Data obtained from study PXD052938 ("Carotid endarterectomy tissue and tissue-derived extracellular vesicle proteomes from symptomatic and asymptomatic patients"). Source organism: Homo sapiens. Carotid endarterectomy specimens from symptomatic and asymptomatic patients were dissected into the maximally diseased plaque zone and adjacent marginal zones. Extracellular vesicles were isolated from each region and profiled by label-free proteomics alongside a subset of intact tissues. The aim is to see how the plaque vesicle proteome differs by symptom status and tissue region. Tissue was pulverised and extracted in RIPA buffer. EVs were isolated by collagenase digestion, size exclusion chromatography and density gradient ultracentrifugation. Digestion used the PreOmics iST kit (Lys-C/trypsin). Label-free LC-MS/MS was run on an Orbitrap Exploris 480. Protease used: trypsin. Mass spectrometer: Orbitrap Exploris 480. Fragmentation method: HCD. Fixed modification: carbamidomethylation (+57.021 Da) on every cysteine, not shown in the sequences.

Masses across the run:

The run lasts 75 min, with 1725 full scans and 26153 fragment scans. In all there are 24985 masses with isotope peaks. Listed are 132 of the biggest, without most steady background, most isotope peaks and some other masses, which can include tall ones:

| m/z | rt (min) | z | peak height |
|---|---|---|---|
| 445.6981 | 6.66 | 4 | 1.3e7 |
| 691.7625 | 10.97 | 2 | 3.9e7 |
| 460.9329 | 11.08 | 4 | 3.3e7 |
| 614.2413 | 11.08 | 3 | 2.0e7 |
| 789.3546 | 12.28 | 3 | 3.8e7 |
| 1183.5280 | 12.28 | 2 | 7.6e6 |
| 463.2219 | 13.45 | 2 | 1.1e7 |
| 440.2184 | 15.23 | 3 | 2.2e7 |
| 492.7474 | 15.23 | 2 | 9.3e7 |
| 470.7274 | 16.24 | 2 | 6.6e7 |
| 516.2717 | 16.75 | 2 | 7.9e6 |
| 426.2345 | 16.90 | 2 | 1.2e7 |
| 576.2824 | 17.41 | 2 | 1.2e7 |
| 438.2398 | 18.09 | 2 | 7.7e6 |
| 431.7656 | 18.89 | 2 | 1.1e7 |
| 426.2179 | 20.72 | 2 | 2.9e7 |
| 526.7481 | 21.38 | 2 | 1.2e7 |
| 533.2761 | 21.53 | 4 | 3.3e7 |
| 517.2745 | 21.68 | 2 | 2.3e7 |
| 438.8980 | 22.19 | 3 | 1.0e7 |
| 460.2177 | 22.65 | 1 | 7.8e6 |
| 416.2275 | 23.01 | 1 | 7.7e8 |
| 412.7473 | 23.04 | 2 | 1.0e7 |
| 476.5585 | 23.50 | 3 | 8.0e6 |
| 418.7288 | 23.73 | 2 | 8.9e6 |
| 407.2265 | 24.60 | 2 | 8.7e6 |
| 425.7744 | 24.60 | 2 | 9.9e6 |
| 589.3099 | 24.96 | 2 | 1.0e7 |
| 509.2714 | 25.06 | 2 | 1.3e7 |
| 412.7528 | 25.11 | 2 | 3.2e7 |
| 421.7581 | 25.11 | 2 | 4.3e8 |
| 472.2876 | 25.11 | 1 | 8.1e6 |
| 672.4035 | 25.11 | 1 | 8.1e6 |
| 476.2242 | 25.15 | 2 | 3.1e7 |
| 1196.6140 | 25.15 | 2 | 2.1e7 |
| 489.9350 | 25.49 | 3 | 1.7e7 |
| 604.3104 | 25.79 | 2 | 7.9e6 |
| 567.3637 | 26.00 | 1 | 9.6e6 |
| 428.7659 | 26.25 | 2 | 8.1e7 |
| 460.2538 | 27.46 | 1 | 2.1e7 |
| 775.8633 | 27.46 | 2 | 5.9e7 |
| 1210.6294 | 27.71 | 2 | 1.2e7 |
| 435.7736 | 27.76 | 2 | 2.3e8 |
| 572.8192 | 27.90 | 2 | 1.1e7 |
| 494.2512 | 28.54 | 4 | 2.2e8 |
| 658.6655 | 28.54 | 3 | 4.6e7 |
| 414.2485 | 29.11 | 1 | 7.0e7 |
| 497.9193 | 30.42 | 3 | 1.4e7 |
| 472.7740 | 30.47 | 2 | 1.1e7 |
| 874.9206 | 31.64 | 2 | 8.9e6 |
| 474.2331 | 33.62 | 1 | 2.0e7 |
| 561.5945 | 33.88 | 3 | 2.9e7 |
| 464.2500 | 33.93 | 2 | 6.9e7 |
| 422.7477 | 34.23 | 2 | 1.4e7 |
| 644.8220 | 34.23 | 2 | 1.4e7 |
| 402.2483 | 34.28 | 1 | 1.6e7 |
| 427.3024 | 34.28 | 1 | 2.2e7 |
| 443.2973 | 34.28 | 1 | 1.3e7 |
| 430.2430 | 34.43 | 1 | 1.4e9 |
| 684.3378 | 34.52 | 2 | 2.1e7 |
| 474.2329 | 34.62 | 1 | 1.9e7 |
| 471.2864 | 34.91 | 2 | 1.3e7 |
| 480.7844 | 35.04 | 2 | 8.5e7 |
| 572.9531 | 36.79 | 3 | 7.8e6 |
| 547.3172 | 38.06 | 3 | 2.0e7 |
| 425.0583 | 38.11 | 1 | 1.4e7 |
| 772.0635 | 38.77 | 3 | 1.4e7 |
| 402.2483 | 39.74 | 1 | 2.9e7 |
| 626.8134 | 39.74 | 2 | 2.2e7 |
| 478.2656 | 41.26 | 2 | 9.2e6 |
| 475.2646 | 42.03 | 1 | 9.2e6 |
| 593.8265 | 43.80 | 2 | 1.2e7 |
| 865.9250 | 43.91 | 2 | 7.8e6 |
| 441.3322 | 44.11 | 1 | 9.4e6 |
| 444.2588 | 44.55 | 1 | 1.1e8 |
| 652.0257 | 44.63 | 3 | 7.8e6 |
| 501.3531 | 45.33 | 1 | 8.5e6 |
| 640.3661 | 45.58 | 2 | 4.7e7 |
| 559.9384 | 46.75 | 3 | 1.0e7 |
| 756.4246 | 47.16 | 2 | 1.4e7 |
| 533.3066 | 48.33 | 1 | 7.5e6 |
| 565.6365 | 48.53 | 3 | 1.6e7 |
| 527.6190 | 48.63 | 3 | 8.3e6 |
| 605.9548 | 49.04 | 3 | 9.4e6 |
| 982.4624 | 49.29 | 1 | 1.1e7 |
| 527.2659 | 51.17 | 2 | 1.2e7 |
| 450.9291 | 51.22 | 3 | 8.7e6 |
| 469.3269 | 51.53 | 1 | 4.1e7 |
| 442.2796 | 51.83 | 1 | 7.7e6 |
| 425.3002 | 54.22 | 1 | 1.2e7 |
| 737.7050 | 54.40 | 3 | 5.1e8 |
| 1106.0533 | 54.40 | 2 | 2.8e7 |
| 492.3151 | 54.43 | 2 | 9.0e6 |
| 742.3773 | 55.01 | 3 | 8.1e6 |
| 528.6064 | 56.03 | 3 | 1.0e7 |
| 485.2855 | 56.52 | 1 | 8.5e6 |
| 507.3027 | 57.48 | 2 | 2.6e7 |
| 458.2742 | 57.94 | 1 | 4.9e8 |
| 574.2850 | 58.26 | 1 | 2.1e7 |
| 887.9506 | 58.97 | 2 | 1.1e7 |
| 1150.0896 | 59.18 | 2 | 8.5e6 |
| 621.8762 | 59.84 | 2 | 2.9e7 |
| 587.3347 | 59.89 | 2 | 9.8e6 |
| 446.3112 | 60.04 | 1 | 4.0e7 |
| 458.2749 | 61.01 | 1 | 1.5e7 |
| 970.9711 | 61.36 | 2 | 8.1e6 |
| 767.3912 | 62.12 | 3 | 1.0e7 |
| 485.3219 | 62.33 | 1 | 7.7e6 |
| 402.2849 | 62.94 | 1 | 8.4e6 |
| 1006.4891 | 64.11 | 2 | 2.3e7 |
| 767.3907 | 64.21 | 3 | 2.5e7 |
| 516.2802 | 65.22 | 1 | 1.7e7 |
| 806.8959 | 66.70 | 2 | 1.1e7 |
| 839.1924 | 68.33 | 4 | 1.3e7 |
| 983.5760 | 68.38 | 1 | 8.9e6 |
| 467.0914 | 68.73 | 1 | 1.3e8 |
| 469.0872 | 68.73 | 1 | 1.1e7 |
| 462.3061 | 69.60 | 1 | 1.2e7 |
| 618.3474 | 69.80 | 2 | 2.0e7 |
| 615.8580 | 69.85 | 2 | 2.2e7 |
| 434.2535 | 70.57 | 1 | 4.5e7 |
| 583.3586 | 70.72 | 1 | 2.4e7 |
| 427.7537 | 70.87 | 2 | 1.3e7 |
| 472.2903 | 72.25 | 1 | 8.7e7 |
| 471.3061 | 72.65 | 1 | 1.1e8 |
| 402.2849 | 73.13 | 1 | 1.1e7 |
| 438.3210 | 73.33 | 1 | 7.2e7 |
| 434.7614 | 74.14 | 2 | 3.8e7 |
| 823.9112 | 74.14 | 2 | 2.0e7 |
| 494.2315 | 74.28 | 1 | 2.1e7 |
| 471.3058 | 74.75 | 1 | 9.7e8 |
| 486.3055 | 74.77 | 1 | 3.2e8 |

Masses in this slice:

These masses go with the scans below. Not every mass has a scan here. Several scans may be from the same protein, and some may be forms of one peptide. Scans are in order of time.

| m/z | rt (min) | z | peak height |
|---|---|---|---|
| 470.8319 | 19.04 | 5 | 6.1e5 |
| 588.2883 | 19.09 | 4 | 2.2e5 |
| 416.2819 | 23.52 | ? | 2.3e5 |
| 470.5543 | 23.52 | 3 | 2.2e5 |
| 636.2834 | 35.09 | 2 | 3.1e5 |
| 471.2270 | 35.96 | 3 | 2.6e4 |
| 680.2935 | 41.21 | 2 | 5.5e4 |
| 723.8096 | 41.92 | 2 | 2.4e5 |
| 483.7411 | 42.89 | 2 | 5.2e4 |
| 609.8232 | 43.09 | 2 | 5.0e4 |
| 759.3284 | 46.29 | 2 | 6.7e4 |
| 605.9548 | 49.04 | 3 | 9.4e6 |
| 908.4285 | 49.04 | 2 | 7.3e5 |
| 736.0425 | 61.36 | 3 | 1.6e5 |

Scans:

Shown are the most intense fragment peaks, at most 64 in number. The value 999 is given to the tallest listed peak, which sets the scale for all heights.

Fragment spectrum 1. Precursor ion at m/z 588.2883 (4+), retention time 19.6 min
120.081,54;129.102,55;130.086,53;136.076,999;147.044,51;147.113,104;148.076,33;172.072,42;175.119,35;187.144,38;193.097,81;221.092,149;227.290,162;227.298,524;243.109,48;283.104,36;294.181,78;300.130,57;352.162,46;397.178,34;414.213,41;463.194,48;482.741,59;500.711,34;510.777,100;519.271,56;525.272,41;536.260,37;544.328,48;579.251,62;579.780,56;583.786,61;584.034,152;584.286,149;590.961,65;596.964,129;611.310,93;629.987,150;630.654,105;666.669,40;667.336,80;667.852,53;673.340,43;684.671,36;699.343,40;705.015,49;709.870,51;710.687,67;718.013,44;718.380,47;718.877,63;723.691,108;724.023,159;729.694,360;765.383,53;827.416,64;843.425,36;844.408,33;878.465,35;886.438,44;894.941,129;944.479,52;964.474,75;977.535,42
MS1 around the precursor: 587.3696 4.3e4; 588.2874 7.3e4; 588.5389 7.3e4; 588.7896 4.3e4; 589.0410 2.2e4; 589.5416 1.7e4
Best hit: YGNQVSEHTLGTVHTHSAHFK
Confidence: 0.99
Other contenders: none
Source protein: Amine oxidase [copper-containing] 3 (AOC3, Q16853)
Peak annotations:
120.081 Imm-F
129.102 y1-H2O
130.086 y1-NH3
136.076 Imm-Y
147.113 y1
172.072 int(GN)
193.097 a2
221.092 b2
243.109 int(NQ)
294.181 y2
300.130 int(GNQ)
414.213 y7^2+
463.194 b4
482.741 y8^2+
583.786 parent-H2O^4+
584.034 parent-NH3^4+
584.286 parent-NH3^4+ 13C
596.964 y16^3+
611.310 y11^2+
629.987 y17^3+
667.852 y12^2+
710.687 y19^3+
718.380 y13^2+
718.877 y13^2+ 13C
729.694 y20^3+
827.416 y7
894.941 y16^2+
944.479 y17^2+
964.474 y8

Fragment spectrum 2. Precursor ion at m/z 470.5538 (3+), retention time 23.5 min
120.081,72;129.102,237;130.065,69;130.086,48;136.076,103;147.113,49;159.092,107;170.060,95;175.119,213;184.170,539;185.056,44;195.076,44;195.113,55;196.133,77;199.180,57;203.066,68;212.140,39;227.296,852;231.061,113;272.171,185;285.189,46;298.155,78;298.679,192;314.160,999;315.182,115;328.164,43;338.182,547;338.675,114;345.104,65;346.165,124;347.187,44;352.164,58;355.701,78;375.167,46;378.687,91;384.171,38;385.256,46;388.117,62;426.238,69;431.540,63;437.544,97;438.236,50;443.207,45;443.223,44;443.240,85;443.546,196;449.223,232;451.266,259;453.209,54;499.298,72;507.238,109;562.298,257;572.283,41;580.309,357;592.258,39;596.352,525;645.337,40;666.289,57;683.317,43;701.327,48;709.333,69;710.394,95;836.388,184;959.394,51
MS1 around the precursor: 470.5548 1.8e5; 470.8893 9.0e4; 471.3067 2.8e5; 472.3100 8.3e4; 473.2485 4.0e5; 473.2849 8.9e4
Best hit: KWQEE(-h2o)M(ox)ELYR
Confidence: 0.50
Other contenders: KWQEEM(ox)E(-h2o)LYR - 0.35; something unlisted - 0.15
The peaks do not settle the modification site.
Source protein: Apolipoprotein A-I (APOA1, P02647)
Peak annotations (first sequence):
136.076 Imm-Y
159.092 Imm-W
175.119 y1
298.155 b2-NH3
315.182 b2
338.182 y2
388.117 int(EE(-h2o)M(ox))
443.240 b3
449.223 parent-CH4SO^3+
451.266 y3
562.298 y4-H2O
572.283 b4
580.309 y4
666.289 b5-NH3
683.317 b5
709.333 y5-H2O
959.394 b7

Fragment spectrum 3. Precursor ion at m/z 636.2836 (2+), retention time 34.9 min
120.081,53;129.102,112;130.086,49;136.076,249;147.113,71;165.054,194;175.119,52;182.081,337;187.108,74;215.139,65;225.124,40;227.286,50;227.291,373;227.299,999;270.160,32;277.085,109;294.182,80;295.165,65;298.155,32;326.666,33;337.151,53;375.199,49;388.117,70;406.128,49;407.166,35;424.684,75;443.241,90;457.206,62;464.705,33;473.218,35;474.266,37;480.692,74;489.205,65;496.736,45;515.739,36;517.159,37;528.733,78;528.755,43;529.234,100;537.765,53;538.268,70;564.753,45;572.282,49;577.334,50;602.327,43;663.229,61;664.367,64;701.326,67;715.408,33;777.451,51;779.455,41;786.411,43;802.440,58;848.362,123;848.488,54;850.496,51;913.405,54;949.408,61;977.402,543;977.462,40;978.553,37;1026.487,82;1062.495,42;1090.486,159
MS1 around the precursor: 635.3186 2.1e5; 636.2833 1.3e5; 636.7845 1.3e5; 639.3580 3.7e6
Best hit: KWQEEM(ox)ELY
Confidence: 0.99
Other contenders: none
Source protein: Apolipoprotein A-I (APOA1, P02647)
Peak annotations:
136.076 Imm-Y
182.081 y1
295.165 y2
298.155 b2-NH3
388.117 int(EEM(ox)-H2O)
406.128 int(EEM(ox))
424.684 b6^2+
443.241 b3
480.692 b7-NH3^2+
489.205 b7^2+
572.282 b4
701.326 b5
848.362 b6
913.405 b7-CH4SO
949.408 a7
977.402 b7
1026.487 b8-CH4SO
1062.495 a8
1090.486 b8

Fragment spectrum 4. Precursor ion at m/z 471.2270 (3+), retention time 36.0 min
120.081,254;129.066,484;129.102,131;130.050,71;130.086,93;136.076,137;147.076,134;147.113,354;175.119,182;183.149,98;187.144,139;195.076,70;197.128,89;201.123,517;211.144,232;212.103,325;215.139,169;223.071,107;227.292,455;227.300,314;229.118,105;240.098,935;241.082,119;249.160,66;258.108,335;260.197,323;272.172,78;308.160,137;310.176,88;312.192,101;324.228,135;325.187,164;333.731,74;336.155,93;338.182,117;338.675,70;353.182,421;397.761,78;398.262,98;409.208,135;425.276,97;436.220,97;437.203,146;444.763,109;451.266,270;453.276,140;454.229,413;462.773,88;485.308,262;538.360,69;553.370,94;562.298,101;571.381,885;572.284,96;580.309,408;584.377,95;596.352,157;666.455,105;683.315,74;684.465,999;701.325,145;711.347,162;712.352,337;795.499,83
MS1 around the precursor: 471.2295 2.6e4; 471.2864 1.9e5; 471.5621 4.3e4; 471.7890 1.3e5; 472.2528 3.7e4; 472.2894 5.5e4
Best hit: KWQEEMELYR
Confidence: 0.90
Other contenders: none
Source protein: Apolipoprotein A-I (APOA1, P02647)
Peak annotations:
136.076 Imm-Y
175.119 y1
338.182 y2
451.266 y3
562.298 y4-H2O
572.284 b4
580.309 y4
683.315 b5-H2O
701.325 b5
711.347 y5

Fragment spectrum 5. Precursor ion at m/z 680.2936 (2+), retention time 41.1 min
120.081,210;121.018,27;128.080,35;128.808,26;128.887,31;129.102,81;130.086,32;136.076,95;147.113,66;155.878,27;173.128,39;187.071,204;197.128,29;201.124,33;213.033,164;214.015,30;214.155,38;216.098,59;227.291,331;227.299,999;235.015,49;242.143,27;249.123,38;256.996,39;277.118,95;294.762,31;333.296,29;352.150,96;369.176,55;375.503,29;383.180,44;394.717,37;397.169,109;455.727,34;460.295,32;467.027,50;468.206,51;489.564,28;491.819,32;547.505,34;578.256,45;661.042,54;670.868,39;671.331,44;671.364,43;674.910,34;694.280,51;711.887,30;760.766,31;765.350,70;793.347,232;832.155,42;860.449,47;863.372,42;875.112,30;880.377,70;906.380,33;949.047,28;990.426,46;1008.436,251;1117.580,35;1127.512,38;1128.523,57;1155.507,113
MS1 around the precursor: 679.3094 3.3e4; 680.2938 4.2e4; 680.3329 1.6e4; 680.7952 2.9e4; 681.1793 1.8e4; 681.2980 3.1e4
Best hit: DSGRDYVSQFEG
Confidence: 0.85
Other contenders: something unlisted - 0.15
Source protein: Apolipoprotein A-I (APOA1, P02647)
Peak annotations:
120.081 Imm-F
136.076 Imm-Y
187.071 y2-H2O
352.150 y3
578.256 b10^2+
694.280 b6
765.350 a7
793.347 b7
880.377 b8
990.426 b9-H2O
1008.436 b9
1127.512 a10
1155.507 b10

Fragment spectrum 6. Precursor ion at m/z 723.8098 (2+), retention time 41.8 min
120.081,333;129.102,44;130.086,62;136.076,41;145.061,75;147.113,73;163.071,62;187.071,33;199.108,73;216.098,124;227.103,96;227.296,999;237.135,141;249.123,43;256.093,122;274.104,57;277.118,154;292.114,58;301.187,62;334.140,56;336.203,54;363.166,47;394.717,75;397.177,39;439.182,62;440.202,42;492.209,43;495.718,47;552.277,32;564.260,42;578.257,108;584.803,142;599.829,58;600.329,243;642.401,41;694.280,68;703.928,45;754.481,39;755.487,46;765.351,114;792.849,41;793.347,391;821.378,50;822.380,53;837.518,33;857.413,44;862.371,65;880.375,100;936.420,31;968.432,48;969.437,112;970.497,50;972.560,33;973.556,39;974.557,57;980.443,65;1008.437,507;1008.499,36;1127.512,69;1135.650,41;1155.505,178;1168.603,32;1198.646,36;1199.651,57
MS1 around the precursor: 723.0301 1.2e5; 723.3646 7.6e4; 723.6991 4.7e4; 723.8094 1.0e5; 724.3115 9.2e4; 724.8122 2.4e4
Compared with scan 5, this peptide measures about 87.03 Da heavier. Recurring here: that scan's b6, b7, b8, b9, b10 and b10^2+. Shifted by that mass: that scan's y3 to 439.182 (y4 here).
Best hit: DSGRDYVSQFEGS
Confidence: 0.99
Other contenders: none
Source protein: Apolipoprotein A-I (APOA1, P02647)
Peak annotations:
120.081 Imm-F
136.076 Imm-Y
145.061 y2-H2O
163.071 y2
274.104 y3-H2O
292.114 y3
334.140 int(FEG)
363.166 int(SQF)
397.177 b7^2+
439.182 y4
492.209 int(SQFE)
495.718 b9-H2O^2+
578.257 b10^2+
694.280 b6
765.351 a7
793.347 b7
862.371 b8-H2O
880.375 b8
980.443 a9
1008.437 b9
1127.512 a10
1155.505 b10

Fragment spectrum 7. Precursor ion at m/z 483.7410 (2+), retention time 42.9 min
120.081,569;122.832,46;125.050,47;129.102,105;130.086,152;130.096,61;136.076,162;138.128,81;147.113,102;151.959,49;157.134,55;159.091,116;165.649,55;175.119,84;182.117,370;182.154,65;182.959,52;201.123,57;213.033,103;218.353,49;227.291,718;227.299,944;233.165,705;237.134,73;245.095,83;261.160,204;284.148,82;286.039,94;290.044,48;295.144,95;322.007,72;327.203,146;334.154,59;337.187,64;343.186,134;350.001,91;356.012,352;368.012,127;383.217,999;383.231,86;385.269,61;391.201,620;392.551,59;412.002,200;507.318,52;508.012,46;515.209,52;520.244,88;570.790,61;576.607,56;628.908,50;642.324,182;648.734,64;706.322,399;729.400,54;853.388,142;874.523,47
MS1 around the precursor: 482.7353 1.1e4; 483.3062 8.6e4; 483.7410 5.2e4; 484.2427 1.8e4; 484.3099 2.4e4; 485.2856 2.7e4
Best hit: LFWEPM(ox)K
Confidence: 0.65
Other contenders: LFWEP(ox)MK - 0.10; something unlisted - 0.25
The peaks do not settle the modification site.
Source protein: Glutathione peroxidase 3 (GPX3, P22352) (or a close relative), if the peptide is right
Peak annotations (first sequence):
120.081 Imm-F
129.102 y1-H2O
130.086 y1-NH3
147.113 y1
159.091 Imm-W
233.165 a2
261.160 b2
327.203 y3-CH4SO
391.201 y3
520.244 y4
642.324 y5-CH4SO
706.322 y5
853.388 y6

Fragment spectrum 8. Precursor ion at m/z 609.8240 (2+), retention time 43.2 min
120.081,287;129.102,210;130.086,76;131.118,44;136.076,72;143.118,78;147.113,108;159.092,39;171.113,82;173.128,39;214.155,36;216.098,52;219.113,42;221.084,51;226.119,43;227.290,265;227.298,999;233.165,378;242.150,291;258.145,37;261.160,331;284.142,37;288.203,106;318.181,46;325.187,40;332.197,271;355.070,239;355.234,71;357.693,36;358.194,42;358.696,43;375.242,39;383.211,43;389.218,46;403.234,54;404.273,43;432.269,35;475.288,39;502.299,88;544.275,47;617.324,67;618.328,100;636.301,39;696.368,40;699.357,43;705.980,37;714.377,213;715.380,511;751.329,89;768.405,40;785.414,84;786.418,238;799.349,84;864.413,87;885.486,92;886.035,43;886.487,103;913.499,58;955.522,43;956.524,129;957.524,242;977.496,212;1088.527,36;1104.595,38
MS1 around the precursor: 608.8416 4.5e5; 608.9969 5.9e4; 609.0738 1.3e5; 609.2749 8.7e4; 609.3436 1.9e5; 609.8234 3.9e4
Best hit: IQLIN(deam)NM(ox)LDK
Confidence: 0.95
Other contenders: none
Source protein: Phosphoglycerate kinase 1 (PGK1, P00558)
Peak annotations:
129.102 y1-H2O
130.086 y1-NH3
147.113 y1
214.155 a2
242.150 b2
355.234 b3
358.194 y3-NH3
544.275 y9-H2O^2+
636.301 y5
751.329 y6
864.413 y7
913.499 y8-CH4SO
977.496 y8
1088.527 y9-NH3

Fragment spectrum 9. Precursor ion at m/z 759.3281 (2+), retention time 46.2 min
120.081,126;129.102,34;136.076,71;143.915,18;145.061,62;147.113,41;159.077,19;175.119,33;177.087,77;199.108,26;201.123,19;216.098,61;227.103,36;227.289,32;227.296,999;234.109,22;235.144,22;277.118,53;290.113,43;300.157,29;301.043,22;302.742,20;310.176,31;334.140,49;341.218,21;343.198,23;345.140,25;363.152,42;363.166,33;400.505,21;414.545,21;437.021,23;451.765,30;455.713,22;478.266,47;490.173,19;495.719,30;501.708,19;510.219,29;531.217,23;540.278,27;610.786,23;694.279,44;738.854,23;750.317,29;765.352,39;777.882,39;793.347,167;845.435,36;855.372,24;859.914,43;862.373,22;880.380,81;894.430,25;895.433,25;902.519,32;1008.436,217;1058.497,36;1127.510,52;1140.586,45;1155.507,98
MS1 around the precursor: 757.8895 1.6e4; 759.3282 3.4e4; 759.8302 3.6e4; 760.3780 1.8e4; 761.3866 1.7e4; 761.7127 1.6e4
Against scan 6, the neutral mass is about 71.04 Da heavier. The peaks in common include scan 6's b6, b7, b8, b9 and b10. Shifted by that mass: scan 6's y2 to 234.109 (y3 here), y3 to 363.152 (y4 here), y4 to 510.219 (y5 here).
Best hit: DSGRDYVSQFEGSA
Confidence: 0.99
Other contenders: none
Source protein: Apolipoprotein A-I (APOA1, P02647)
Peak annotations:
120.081 Imm-F
136.076 Imm-Y
159.077 y2-H2O
177.087 y2
216.098 y3-H2O
234.109 y3
334.140 int(FEG)
345.140 y4-H2O
363.152 y4
363.166 int(SQF)
495.719 b9-H2O^2+
510.219 y5
531.217 b5
694.279 b6
750.317 parent-H2O^2+
765.352 a7
793.347 b7
862.373 b8-H2O
880.380 b8
1008.436 b9
1127.510 a10
1155.507 b10

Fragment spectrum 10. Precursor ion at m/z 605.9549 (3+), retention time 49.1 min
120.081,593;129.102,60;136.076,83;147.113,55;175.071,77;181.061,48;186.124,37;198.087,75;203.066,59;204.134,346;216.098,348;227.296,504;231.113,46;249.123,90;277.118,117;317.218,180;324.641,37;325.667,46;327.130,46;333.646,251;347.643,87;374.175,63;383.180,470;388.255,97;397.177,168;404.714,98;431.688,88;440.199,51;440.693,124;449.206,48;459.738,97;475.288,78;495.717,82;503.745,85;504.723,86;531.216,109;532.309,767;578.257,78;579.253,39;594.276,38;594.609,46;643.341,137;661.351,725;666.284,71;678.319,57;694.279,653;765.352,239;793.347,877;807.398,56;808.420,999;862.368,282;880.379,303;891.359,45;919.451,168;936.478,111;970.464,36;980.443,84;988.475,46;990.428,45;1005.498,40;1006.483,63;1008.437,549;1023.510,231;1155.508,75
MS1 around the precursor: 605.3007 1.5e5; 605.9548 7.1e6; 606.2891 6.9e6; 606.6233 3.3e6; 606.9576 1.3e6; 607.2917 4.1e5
Against scan 9, this peptide measures about 298.20 Da heavier. The peaks in common include that scan's b5, b6, b7, b8, b9 and b10. Moved by the same mass: that scan's y2 to 475.288 (y5 here), y3 to 532.309 (y6 here), y4 to 661.351 (y7 here), y5 to 808.420 (y8 here).
Best hit: DSGRDYVSQFEGSALGK
Confidence: 0.99
Other contenders: none
Source protein: Apolipoprotein A-I (APOA1, P02647)
Peak annotations:
120.081 Imm-F
129.102 y1-H2O
136.076 Imm-Y
147.113 y1
175.071 a2
186.124 y2-H2O
198.087 int(SQ-H2O)
203.066 b2
204.134 y2
216.098 int(SQ)
249.123 int(FE-CO)
277.118 int(FE)
317.218 y3
347.643 b6^2+
388.255 y4
397.177 b7^2+
404.714 y8^2+
431.688 b8-H2O^2+
440.693 b8^2+
459.738 y9-H2O^2+
475.288 y5
495.717 b9-H2O^2+
503.745 y10-NH3^2+
504.723 b9^2+
531.216 b5
532.309 y6
578.257 b10^2+
643.341 y7-H2O
661.351 y7
666.284 a6
694.279 b6
765.352 a7
793.347 b7
807.398 y15^2+
808.420 y8
862.368 b8-H2O
880.379 b8
919.451 y9-NH3
936.478 y9
980.443 a9
990.428 b9-H2O
1005.498 y10-H2O
1006.483 y10-NH3
1008.437 b9
1023.510 y10
1155.508 b10

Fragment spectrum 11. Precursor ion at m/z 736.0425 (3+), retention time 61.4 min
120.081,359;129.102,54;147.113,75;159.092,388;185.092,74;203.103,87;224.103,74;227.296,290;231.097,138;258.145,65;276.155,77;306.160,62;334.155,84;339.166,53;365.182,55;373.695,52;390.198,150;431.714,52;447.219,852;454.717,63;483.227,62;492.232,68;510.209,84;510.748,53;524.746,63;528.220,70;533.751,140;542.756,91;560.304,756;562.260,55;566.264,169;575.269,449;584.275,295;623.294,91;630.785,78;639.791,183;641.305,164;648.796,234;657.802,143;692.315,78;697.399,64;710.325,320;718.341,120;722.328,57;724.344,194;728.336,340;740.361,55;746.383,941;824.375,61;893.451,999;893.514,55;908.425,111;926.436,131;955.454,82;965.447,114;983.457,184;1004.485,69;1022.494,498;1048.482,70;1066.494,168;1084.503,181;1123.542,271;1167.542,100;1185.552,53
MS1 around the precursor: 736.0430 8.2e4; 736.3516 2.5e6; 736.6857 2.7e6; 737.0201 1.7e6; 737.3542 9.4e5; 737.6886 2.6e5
Best hit: LREQLGPVTQEFW(kyn)DNLEK
Confidence: 0.35
Other contenders: something unlisted - 0.65
Source protein: Apolipoprotein A-I (APOA1, P02647), if the peptide is right
Peak annotations:
120.081 Imm-F
129.102 y1-H2O
147.113 y1
159.092 Imm-W
258.145 y2-H2O
276.155 y2
533.751 y8-H2O^2+
542.756 y8^2+
648.796 y10-NH3^2+
697.399 b6
893.514 b8
955.454 y7
1066.494 y8-H2O
1084.503 y8

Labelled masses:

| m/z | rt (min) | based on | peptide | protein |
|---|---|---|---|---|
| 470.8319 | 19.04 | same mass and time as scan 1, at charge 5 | YGNQVSEHTLGTVHTHSAHFK | AOC3 |
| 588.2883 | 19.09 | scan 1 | YGNQVSEHTLGTVHTHSAHFK | AOC3 |
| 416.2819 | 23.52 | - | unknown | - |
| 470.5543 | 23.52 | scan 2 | KWQEE(-h2o)M(ox)ELYR (site uncertain) | APOA1 |
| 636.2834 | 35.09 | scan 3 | KWQEEM(ox)ELY | APOA1 |
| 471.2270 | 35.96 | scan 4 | KWQEEMELYR | APOA1 |
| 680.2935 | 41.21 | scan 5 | DSGRDYVSQFEG | APOA1 |
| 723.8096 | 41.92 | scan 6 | DSGRDYVSQFEGS | APOA1 |
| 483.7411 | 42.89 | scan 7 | LFWEPM(ox)K (uncertain) | GPX3 (or a close relative), if the peptide is right |
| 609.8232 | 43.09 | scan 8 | IQLIN(deam)NM(ox)LDK | PGK1 |
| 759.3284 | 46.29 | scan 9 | DSGRDYVSQFEGSA | APOA1 |
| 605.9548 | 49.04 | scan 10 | DSGRDYVSQFEGSALGK | APOA1 |
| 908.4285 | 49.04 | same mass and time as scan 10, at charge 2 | DSGRDYVSQFEGSALGK | APOA1 |
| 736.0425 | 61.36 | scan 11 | LREQLGPVTQEFW(kyn)DNLEK (only a guess) | APOA1, if the peptide is right |

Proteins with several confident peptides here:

- Scans 2, 3, 4, 5, 6, 9 and 10: 6 peptides of Apolipoprotein A-I (APOA1, P02647). These scans cover residues 48-64 and 131-140 of its 267 residues. Scan 11 may belong here too.